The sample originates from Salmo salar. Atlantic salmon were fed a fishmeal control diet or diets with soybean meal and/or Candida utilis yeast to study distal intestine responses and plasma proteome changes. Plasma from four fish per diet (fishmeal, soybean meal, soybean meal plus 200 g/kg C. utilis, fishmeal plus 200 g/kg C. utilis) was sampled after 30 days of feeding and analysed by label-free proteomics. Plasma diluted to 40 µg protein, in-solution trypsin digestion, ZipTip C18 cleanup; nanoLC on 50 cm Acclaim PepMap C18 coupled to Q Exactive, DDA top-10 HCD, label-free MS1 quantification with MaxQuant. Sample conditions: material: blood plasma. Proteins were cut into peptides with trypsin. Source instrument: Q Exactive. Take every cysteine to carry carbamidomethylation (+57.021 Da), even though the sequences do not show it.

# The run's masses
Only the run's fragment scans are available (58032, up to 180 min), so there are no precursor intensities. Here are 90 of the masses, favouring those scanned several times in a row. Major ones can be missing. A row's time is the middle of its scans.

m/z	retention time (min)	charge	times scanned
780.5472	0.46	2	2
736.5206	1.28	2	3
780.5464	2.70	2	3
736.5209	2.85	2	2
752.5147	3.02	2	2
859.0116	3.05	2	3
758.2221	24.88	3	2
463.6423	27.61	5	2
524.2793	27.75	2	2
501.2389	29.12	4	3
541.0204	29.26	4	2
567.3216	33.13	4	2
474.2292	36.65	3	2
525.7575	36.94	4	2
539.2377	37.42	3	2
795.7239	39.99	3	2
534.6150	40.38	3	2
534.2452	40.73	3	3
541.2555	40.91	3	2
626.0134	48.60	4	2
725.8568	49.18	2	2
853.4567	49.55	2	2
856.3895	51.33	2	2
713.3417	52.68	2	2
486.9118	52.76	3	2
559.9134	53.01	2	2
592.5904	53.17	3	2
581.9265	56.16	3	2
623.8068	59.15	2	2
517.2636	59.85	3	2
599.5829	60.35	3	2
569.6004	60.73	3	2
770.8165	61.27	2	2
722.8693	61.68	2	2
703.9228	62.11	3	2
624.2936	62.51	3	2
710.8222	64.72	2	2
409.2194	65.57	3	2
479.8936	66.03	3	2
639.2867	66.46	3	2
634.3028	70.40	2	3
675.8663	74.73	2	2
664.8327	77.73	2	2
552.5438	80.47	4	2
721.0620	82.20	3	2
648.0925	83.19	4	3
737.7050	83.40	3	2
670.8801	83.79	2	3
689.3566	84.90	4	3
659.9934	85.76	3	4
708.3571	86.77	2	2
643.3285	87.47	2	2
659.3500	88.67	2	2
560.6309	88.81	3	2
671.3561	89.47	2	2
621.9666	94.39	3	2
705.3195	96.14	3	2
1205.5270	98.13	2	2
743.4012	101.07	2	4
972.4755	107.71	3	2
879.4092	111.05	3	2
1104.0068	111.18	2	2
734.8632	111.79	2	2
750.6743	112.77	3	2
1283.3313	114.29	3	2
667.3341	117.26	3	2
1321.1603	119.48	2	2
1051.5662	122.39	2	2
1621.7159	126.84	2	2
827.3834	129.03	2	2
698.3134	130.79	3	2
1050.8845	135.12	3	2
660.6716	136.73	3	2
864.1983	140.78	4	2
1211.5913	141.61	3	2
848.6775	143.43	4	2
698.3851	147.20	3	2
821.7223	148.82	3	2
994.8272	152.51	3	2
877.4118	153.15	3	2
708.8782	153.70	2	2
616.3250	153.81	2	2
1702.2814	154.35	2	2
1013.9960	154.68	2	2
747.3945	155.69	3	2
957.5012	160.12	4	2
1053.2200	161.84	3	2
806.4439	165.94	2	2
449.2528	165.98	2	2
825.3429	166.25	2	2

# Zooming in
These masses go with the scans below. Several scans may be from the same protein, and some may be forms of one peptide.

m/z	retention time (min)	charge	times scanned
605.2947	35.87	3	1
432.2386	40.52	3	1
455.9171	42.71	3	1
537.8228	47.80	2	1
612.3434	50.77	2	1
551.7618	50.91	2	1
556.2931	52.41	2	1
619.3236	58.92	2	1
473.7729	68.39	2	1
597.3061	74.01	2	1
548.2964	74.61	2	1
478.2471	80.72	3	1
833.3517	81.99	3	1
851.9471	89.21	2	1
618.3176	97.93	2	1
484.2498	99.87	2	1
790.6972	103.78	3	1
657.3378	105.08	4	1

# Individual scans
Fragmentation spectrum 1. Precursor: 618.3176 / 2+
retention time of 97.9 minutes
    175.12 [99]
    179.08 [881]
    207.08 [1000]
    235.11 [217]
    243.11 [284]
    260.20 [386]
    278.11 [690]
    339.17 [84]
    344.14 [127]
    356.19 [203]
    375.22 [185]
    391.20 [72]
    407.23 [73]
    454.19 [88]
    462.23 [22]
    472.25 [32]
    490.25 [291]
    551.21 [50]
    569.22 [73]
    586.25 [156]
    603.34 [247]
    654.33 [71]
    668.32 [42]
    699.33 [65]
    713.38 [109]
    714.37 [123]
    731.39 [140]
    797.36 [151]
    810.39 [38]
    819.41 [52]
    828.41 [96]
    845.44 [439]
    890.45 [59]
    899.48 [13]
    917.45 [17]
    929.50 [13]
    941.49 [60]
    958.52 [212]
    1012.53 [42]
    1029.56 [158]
Peak identities:
  260.20 y2
  375.22 y3
  490.25 y4
  603.34 y5
  731.39 y6
  845.44 y7
  958.52 y8
  1029.56 y9
  207.08 b1
  278.11 b2
  713.38 y6-H2O
  714.37 y6-NH3
  828.41 y7-NH3
  941.49 y8-NH3
  1012.53 y9-NH3
  179.08 a1
  243.11 internal-NQ
  344.14 internal-IDD
  356.19 internal-LNQ
Suggested sequence: [Carbamyl]-YALNQIDDIK
Estimated probability: 90%
Source protein: Alpha-2-HS-glycoprotein 2 (ahsg2, A0A1S3R078)

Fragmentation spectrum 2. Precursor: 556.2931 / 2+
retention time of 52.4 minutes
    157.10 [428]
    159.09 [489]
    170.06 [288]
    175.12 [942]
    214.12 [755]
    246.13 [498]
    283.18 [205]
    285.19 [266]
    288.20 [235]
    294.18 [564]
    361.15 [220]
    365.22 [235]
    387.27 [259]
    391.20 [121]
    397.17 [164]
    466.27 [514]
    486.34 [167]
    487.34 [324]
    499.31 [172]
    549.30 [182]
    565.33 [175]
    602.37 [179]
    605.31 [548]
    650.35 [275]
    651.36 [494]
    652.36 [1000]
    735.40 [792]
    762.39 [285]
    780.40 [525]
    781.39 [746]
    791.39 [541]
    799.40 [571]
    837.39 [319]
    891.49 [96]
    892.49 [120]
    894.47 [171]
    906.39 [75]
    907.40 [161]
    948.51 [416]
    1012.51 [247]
Peak identities:
  294.18 y2
  365.22 y3
  466.27 y4
  565.33 y5
  652.36 y6
  799.40 y7
  1012.51 y10
  157.10 b2
  214.12 b3
  735.40 y7-CH4SO
  781.39 y7-H2O
  391.20 y7-H2O++
  948.51 y10-CH4SO
  361.15 internal-GGVM[Oxidation]
Suggested sequence: VGGVM[Oxidation]SVTAFK
Estimated probability: 99%
Source protein: Alpha-2-HS-glycoprotein 2 (ahsg2, A0A1S3R078)

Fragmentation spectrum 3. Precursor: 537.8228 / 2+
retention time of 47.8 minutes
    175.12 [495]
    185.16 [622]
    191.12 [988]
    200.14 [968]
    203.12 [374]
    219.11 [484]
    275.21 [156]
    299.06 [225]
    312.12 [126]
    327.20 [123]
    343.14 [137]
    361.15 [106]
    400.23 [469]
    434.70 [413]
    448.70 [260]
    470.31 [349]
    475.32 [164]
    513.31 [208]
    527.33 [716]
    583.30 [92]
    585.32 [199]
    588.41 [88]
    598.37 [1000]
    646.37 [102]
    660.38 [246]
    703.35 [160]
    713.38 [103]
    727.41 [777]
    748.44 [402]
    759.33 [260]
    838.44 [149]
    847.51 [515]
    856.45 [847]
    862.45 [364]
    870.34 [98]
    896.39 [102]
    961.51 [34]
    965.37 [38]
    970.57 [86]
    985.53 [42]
Peak identities:
  275.21 y2
  475.32 y4
  588.41 y5
  748.44 y6
  847.51 y7
  327.20 b3
  583.30 b5-NH3
  200.14 a2
Suggested sequence: NLVCLSLKK
Estimated probability: 99%
Source protein: Complement C1q subcomponent subunit B (C1QB, C0HBS7)

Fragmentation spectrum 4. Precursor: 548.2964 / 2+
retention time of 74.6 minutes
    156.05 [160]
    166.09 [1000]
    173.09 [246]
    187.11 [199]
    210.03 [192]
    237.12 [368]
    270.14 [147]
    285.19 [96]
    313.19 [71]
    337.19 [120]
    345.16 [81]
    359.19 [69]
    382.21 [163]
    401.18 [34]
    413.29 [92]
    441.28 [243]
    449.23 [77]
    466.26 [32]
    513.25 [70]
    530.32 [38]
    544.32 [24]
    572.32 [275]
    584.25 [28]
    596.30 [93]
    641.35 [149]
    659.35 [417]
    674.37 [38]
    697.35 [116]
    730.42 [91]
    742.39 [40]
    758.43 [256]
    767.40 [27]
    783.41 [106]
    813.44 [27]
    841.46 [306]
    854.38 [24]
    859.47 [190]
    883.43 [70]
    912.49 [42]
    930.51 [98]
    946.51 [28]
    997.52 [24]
Peak identities:
  166.09 y1
  237.12 y2
  285.19 b3
  441.28 b5
  572.32 b6
  659.35 b7
  758.43 b8
  859.47 b9
  930.51 b10
  841.46 b9-H2O
  912.49 b10-H2O
  413.29 a5
  544.32 a6
  173.09 internal-TA
  187.11 internal-SV
  313.19 internal-VGGV
  345.16 internal-GGVM
  359.19 internal-SVTA
Suggested sequence: KVGGVMSVTAF
Estimated probability: 99%
Source protein: Alpha-2-HS-glycoprotein 2 (ahsg2, A0A1S3R078)

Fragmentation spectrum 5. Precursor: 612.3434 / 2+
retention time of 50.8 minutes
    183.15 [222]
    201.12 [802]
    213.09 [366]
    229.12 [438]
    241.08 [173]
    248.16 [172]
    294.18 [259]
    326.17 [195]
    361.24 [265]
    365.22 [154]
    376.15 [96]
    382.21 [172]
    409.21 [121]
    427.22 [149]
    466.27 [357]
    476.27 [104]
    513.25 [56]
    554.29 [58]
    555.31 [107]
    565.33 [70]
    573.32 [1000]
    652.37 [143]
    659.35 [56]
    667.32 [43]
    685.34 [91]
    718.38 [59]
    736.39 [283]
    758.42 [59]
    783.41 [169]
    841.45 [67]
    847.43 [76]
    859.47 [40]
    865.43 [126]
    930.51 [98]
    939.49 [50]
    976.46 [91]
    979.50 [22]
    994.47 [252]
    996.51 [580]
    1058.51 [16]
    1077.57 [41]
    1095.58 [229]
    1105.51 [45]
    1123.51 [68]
Compared with scan 4, this peptide measures about 128.09 Da heavier. Shared peaks include scan 4's b7, b8, b9 and b10. Shifted by that mass: that scan's y1 to 294.18 (y2 here), y2 to 365.22 (y3 here).
Peak identities:
  294.18 y2
  365.22 y3
  466.27 y4
  565.33 y5
  652.37 y6
  783.41 y7
  939.49 y9
  996.51 y10
  1095.58 y11
  659.35 b7
  758.42 b8
  859.47 b9
  930.51 b10
  1077.57 b11
  979.50 y10-NH3
  841.45 b9-H2O
Suggested sequence: KVGGVMSVTAFK
Estimated probability: 99%
Source protein: Alpha-2-HS-glycoprotein 2 (ahsg2, A0A1S3R078)
Probably mixed in: VEEEYPDLTK, 2+, precursor 611.79. Ions: b2 229.12, y2 248.16, y3 361.24, y4 476.27, y5 573.32, y6 736.39, y7 865.43, y8 994.47

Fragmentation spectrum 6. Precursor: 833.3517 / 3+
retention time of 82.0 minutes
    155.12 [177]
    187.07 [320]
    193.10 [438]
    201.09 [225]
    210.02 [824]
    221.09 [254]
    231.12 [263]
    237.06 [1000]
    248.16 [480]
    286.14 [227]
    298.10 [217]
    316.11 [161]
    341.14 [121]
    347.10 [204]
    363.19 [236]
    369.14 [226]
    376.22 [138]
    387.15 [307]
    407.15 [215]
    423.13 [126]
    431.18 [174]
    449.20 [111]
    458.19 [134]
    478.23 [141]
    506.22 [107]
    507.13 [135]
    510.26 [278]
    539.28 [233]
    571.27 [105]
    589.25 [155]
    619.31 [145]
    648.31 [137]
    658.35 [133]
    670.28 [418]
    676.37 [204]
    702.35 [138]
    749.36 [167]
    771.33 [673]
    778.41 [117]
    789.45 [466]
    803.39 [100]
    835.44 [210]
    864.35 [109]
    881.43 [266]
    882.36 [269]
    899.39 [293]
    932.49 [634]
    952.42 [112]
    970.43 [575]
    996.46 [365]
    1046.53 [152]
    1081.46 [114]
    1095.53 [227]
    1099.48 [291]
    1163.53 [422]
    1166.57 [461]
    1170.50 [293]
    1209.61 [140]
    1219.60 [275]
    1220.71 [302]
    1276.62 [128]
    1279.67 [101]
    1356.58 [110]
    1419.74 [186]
Peak identities: no assignments
Suggested sequence: no reliable match

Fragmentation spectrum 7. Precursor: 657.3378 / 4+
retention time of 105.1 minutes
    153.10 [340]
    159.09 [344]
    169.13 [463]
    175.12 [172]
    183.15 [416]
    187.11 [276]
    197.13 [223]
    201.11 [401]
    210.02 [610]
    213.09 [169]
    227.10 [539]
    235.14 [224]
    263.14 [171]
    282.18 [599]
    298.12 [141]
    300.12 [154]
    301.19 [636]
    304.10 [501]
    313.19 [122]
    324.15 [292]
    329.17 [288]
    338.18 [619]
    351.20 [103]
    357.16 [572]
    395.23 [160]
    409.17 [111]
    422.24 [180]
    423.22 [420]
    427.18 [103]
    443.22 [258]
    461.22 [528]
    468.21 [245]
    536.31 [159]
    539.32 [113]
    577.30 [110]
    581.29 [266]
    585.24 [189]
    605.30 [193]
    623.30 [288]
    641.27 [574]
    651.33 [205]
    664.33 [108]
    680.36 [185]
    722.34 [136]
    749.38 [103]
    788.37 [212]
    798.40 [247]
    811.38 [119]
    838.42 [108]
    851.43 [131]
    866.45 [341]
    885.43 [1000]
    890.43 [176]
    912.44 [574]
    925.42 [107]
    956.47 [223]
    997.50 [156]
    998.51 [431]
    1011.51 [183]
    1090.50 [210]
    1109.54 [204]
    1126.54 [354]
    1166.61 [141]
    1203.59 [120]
Peak identities:
  301.19 y3
  461.22 y4
  329.17 y6++
  788.37 y7
  885.43 y8
  443.22 y8++
  956.47 y9
  1166.61 y11
  427.18 b4
  623.30 b6
  1090.50 b11
  1203.59 b12
  187.11 y2-NH3
  409.17 b4-H2O
  605.30 b6-H2O
  282.18 internal-PAI
  300.12 internal-PDS
  324.15 internal-PEP
  357.16 internal-PVC
  423.22 internal-PEPV
  468.21 internal-PDSPA
  539.32 internal-PAIVSA
  581.29 internal-PDSPAI
Suggested sequence: EAPEPVPDSPAIVSAPLAPMPVCPGK
Estimated probability: 90%
Source protein: Alpha-2-HS-glycoprotein 2 (ahsg2, A0A1S3R078)

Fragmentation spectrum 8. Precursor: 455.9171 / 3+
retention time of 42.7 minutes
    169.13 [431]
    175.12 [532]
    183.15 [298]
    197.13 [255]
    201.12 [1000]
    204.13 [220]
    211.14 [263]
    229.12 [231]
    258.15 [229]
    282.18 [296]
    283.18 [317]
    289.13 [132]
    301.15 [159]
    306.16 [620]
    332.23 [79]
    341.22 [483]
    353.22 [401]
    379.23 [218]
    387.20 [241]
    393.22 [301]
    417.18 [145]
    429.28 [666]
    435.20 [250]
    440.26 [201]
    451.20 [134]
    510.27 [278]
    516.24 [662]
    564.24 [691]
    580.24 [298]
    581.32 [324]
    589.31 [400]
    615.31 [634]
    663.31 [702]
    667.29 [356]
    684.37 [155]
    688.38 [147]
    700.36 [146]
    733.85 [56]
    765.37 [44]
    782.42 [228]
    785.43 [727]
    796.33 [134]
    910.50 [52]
Peak identities:
  332.23 y3
  429.28 y4
  589.31 y5
  688.38 y6
  785.43 y7
  393.22 y7++
  282.18 b3
  353.22 b4
  283.18 internal-PGK
  379.23 internal-PLAP
  510.27 internal-PLAPM
Suggested sequence: APLAPMPVCPGKK
Estimated probability: 99%
Source protein: Alpha-2-HS-glycoprotein 2 (ahsg2, A0A1S3R078)

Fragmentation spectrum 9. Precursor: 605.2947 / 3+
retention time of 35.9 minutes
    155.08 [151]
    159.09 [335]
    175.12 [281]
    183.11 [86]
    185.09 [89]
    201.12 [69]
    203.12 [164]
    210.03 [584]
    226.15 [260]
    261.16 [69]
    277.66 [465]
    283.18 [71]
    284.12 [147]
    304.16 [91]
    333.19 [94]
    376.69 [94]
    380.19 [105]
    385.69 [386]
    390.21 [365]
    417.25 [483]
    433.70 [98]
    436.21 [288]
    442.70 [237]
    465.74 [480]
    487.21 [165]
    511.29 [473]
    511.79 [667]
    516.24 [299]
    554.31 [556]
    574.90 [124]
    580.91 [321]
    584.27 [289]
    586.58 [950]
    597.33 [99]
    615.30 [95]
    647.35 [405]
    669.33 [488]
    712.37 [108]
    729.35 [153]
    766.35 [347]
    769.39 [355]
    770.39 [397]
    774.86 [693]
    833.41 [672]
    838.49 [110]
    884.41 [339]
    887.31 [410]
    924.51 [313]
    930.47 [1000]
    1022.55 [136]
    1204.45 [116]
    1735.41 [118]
Peak identities:
  333.19 y2
  390.21 y3
  647.35 y6
  833.41 y8
  930.47 y9
  465.74 y9++
  584.27 b6
  712.37 b7
  769.39 b8
  884.41 b9
  442.70 b9++
  380.19 b4-H2O
  284.12 b6-NH3++
  376.69 b8-NH3++
  433.70 b9-H2O++
  283.18 internal-GPK
  597.33 internal-PKGEKG
  159.09 imm W
Suggested sequence: DGPKGEKGDPGESGLGWK
Estimated probability: 90%
Source protein: Complement C1q subcomponent subunit B (C1QB, C0HBS7)

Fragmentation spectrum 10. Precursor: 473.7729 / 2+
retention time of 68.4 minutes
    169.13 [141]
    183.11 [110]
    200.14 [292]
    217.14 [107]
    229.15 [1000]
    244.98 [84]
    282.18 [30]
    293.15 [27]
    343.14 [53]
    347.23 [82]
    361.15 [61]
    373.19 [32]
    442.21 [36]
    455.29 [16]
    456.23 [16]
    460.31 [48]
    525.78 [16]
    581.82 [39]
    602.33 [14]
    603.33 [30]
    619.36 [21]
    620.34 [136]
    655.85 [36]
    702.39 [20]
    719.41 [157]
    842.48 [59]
Against scan 3, the neutral mass is about 128.10 Da lighter. Shifted by that mass: that scan's y4 to 347.23 (y3 here), y5 to 460.31 (y4 here), y6 to 620.34 (y5 here), y7 to 719.41 (y6 here).
Peak identities:
  347.23 y3
  460.31 y4
  620.34 y5
  719.41 y6
  602.33 y5-H2O
  603.33 y5-NH3
  702.39 y6-NH3
  200.14 a2
  343.14 internal-CLS-H2O
  361.15 internal-CLS
  373.19 internal-LVC
Suggested sequence: NLVCLSLK
Estimated probability: 99%
Source protein: Complement C1q subcomponent subunit B (C1QB, C0HBS7)

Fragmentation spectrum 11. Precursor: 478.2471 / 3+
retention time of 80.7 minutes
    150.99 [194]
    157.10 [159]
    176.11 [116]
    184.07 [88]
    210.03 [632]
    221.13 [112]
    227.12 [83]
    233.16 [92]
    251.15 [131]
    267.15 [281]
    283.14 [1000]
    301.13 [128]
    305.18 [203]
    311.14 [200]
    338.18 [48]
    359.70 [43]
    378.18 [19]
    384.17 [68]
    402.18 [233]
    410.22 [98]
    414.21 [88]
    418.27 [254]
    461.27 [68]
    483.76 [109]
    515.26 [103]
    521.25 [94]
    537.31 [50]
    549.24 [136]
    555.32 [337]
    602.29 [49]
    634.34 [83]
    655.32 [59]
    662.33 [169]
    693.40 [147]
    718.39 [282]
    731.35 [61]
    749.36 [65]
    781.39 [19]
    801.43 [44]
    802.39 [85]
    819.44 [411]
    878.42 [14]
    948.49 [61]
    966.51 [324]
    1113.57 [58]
Peak identities:
  305.18 y3
  418.27 y4
  555.32 y5
  718.39 y6
  359.70 y6++
  819.44 y7
  410.22 y7++
  966.51 y8
  483.76 y8++
  1113.57 y9
  157.10 b2
  878.42 b7
  537.31 y5-H2O
  801.43 y7-H2O
  948.49 y8-H2O
  338.18 internal-HLS
  384.17 internal-TYH-H2O
  402.18 internal-TYH
  414.21 internal-YHL
  515.26 internal-TYHL
  549.24 internal-FTYH
Suggested sequence: GVYFFTYHLSAK
Estimated probability: 99%
Source protein: Complement C1q subcomponent subunit B (C1QB, C0HBS7)

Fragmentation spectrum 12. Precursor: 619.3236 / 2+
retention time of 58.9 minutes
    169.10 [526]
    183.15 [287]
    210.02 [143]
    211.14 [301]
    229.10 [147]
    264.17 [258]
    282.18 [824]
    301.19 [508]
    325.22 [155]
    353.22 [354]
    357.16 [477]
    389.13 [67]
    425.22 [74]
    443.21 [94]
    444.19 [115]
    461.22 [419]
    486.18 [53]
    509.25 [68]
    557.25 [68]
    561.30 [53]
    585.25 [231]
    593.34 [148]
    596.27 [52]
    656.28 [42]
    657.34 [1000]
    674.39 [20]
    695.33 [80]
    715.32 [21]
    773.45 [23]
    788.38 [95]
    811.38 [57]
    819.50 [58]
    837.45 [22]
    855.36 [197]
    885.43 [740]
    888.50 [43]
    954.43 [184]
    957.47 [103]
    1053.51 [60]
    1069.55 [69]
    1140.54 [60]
Compared with scan 8, the neutral mass is about 128.10 Da lighter. Shared peaks include scan 8's b3 and b4. Shifted by that mass: scan 8's y4 to 301.19 (y3 here), y5 to 461.22 (y4 here), y7 to 657.34 (y6 here).
Peak identities:
  301.19 y3
  461.22 y4
  657.34 y6
  788.38 y7
  885.43 y8
  1069.55 y10
  169.10 b2
  282.18 b3
  353.22 b4
  443.21 y4-H2O
  444.19 y4-NH3
  264.17 b3-H2O
  325.22 a4
  183.15 internal-PL-CO
  211.14 internal-PL
  229.10 internal-PM
  357.16 internal-PVC
  425.22 internal-PMPV
  585.25 internal-PMPVC
Suggested sequence: APLAPMPVCPGK
Estimated probability: 99%
Source protein: Alpha-2-HS-glycoprotein 2 (ahsg2, A0A1S3R078)

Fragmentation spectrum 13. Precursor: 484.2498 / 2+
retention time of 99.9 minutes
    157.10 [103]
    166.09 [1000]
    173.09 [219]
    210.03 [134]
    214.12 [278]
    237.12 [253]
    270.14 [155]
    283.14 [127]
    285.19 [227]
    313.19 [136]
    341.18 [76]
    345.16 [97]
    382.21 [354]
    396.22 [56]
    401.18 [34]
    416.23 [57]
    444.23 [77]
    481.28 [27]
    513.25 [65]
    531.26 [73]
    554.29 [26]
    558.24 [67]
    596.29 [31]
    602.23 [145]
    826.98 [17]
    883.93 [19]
Against scan 4, this peptide measures about 128.09 Da lighter. Shared peaks include that scan's y1 and y2. Moved by the same mass: that scan's b3 to 157.10 (b2 here), b5 to 313.19 (b4 here), b6 to 444.23 (b5 here), b7 to 531.26 (b6 here).
Peak identities:
  166.09 y1
  237.12 y2
  157.10 b2
  214.12 b3
  313.19 b4
  444.23 b5
  531.26 b6
  513.25 b6-H2O
  285.19 a4
  416.23 a5
  173.09 internal-TA
  345.16 internal-GGVM
Suggested sequence: VGGVMSVTAF
Estimated probability: 99%
Source protein: Alpha-2-HS-glycoprotein 2 (ahsg2, A0A1S3R078)

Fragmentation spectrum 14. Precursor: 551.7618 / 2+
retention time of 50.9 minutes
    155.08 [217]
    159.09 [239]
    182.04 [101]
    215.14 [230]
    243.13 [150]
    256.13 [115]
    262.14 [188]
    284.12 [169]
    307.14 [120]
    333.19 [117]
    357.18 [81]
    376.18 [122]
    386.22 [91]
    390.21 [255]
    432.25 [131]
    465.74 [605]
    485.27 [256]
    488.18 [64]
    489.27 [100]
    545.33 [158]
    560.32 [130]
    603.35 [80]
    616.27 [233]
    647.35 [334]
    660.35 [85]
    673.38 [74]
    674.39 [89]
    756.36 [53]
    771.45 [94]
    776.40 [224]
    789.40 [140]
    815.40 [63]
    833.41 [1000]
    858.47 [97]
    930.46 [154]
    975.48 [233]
Relative to scan 9, this peptide measures about 711.35 Da lighter. Shared peaks include scan 9's y2, y3, y6, y8, y9 and y9++.
Peak identities:
  333.19 y2
  390.21 y3
  560.32 y5
  647.35 y6
  776.40 y7
  833.41 y8
  930.46 y9
  465.74 y9++
  815.40 y8-H2O
  155.08 internal-PG
  284.12 internal-PGE
  159.09 imm W
Suggested sequence: GDPGESGLGWK
Estimated probability: 99%
Source protein: Complement C1q subcomponent subunit B (C1QB, C0HBS7)
Probably mixed in: KWEDIGLDK, 2+, precursor 552.29. Ions: y2 262.14, y4 432.25, y5 545.33, y6 660.35, y7 789.40, y8 975.48

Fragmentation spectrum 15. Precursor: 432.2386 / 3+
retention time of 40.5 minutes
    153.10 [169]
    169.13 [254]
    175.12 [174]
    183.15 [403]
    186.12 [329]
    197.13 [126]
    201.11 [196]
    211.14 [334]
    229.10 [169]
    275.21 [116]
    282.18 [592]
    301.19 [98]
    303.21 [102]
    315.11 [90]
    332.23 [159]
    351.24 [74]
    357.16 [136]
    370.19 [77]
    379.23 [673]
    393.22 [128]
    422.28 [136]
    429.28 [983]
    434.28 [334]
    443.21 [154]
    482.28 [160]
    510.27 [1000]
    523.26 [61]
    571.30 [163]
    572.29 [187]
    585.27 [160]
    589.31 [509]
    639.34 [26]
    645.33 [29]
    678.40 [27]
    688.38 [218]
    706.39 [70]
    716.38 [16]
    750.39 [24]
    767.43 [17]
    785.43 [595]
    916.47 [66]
Compared with scan 8, this peptide measures about 71.04 Da lighter. The peaks in common include scan 8's y3, y4, y5, y6, y7 and y7++. Shifted by that mass: that scan's b3 to 211.14 (b2 here), b4 to 282.18 (b3 here).
Peak identities:
  275.21 y2
  332.23 y3
  429.28 y4
  589.31 y5
  688.38 y6
  785.43 y7
  393.22 y7++
  916.47 y8
  211.14 b2
  282.18 b3
  379.23 b4
  510.27 b5
  706.39 b7
  572.29 y5-NH3
  183.15 a2
  351.24 a4
  482.28 a5
  678.40 a7
  169.13 internal-PV-CO
  186.12 internal-GK
  197.13 internal-PV
  201.11 internal-PM-CO
  229.10 internal-PM
  315.11 internal-CPG
  357.16 internal-PVC
  443.21 internal-CPGK
Suggested sequence: PLAPMPVCPGKK
Estimated probability: 99%
Source protein: Alpha-2-HS-glycoprotein 2 (ahsg2, A0A1S3R078)

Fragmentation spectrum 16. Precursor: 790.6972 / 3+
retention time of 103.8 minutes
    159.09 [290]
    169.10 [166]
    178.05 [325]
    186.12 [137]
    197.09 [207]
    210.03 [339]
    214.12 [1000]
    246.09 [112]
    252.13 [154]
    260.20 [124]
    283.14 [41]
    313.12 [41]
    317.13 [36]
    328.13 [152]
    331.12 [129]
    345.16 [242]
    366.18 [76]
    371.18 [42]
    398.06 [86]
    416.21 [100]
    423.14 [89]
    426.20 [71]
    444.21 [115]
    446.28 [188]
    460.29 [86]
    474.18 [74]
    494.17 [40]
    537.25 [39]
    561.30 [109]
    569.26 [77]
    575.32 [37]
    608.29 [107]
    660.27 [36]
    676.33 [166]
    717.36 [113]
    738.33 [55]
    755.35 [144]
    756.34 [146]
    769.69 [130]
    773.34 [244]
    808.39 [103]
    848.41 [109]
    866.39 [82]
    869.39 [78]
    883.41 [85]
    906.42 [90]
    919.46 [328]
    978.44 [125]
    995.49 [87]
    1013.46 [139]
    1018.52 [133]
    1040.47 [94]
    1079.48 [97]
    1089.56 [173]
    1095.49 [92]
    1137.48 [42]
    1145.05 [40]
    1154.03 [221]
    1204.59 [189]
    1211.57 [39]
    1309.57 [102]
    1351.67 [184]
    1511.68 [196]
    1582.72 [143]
Peak identities:
  260.20 y2
  446.28 y3
  561.30 y4
  676.33 y5
  919.46 y7
  1018.52 y8
  1089.56 y9
  1204.59 y10
  1351.67 y11
  1511.68 y12
  756.34 y12++
  1582.72 y13
  848.41 y14++
  1013.46 y18++
  214.12 b2
  345.16 b3
  773.34 y6-H2O
  197.09 b2-NH3
  328.13 b3-NH3
  186.12 a2
  246.09 internal-NM
  317.13 internal-NMA
  331.12 internal-AGSD
  423.14 internal-CFD
  474.18 internal-KDDD
  494.17 internal-ACFD
  159.09 imm W
Suggested sequence: VNMAGSDLACFDAVKDDDWLK
Estimated probability: 99%
Source protein: Malate dehydrogenase (MDHC, B5X2Q1)

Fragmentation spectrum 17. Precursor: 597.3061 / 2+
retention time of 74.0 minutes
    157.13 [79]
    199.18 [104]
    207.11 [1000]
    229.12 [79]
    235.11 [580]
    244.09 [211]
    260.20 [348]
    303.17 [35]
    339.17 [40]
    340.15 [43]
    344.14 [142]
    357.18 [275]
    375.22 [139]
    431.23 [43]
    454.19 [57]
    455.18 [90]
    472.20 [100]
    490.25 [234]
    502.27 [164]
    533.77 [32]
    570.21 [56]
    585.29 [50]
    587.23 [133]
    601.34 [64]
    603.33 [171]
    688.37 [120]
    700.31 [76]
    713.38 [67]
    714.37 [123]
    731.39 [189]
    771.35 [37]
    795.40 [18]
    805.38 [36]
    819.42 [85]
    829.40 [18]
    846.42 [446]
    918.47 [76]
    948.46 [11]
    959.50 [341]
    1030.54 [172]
Compared with scan 1, this peptide measures about 42.02 Da lighter. The peaks in common include that scan's y2, y3, y4, y5 and y6.
Peak identities:
  260.20 y2
  375.22 y3
  490.25 y4
  603.33 y5
  731.39 y6
  846.42 y7
  959.50 y8
  1030.54 y9
  235.11 b2
  713.38 y6-H2O
  714.37 y6-NH3
  829.40 y7-NH3
  207.11 a2
  229.12 internal-LN[Deamidated]
  244.09 internal-N[Deamidated]Q
  344.14 internal-IDD
  357.18 internal-LN[Deamidated]Q
Suggested sequence: YALN[Deamidated]QIDDIK
Estimated probability: 99%
Source protein: Alpha-2-HS-glycoprotein 2 (ahsg2, A0A1S3R078)

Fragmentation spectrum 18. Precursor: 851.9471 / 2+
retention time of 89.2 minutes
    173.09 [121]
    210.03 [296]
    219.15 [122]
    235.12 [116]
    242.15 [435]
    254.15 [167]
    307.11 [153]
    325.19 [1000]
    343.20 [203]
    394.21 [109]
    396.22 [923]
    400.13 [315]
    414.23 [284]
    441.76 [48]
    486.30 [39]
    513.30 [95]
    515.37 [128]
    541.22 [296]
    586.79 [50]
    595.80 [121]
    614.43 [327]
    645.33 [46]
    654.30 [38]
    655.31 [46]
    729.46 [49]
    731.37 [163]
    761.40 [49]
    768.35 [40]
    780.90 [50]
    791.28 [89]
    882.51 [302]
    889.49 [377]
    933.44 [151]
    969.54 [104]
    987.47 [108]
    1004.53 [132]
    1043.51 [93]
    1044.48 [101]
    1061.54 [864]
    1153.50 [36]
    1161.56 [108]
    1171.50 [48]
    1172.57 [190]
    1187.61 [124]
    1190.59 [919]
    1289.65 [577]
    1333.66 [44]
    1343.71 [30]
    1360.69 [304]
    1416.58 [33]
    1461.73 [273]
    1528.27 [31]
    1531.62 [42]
Peak identities:
  515.37 y4
  614.43 y5
  729.46 y6
  889.49 y7
  1004.53 y8
  1061.54 y9
  1190.59 y10
  595.80 y10++
  1289.65 y11
  645.33 y11++
  1360.69 y12
  1461.73 y13
  731.37 y13++
  780.90 y14++
  242.15 b2
  343.20 b3
  414.23 b4
  513.30 b5
  1172.57 y10-H2O
  586.79 y10-H2O++
  325.19 b3-H2O
  396.22 b4-H2O
  173.09 internal-TA
Suggested sequence: [Carbamyl]-VVTAVEGDCDVVLRK
Estimated probability: 85%
Competing matches: something unlisted (15%)
Source protein: Alpha-2-HS-glycoprotein 2 (ahsg2, A0A1S3R078)

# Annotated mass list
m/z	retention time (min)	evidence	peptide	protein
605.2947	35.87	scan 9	DGPKGEKGDPGESGLGWK	C1QB
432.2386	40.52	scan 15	PLAPMPVCPGKK	ahsg2
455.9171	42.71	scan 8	APLAPMPVCPGKK	ahsg2
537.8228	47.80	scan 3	NLVCLSLKK	C1QB
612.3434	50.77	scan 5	KVGGVMSVTAFK	ahsg2
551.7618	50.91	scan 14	GDPGESGLGWK	C1QB
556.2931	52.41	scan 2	VGGVM[Oxidation]SVTAFK	ahsg2
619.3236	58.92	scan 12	APLAPMPVCPGK	ahsg2
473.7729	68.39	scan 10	NLVCLSLK	C1QB
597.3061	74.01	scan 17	YALN[Deamidated]QIDDIK	ahsg2
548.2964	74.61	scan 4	KVGGVMSVTAF	ahsg2
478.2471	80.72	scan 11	GVYFFTYHLSAK	C1QB
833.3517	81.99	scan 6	unassigned	-
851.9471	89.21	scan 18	[Carbamyl]-VVTAVEGDCDVVLRK	ahsg2
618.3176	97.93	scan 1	[Carbamyl]-YALNQIDDIK	ahsg2
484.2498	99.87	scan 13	VGGVMSVTAF	ahsg2
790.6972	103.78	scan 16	VNMAGSDLACFDAVKDDDWLK	MDHC
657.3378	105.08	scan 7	EAPEPVPDSPAIVSAPLAPMPVCPGK	ahsg2

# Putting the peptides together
- Scans 1, 2, 4, 5, 7, 8, 12, 13, 15, 17 and 18: 10 peptides of Alpha-2-HS-glycoprotein 2 (ahsg2, A0A1S3R078). These scans cover residues 57-66, 105-130 and 349-375 of its 378 residues.
- Scans 3, 9, 10, 11 and 14: 5 peptides of Complement C1q subcomponent subunit B (C1QB, C0HBS7). These scans cover residues 54-71 and 167-187 of its 249 residues.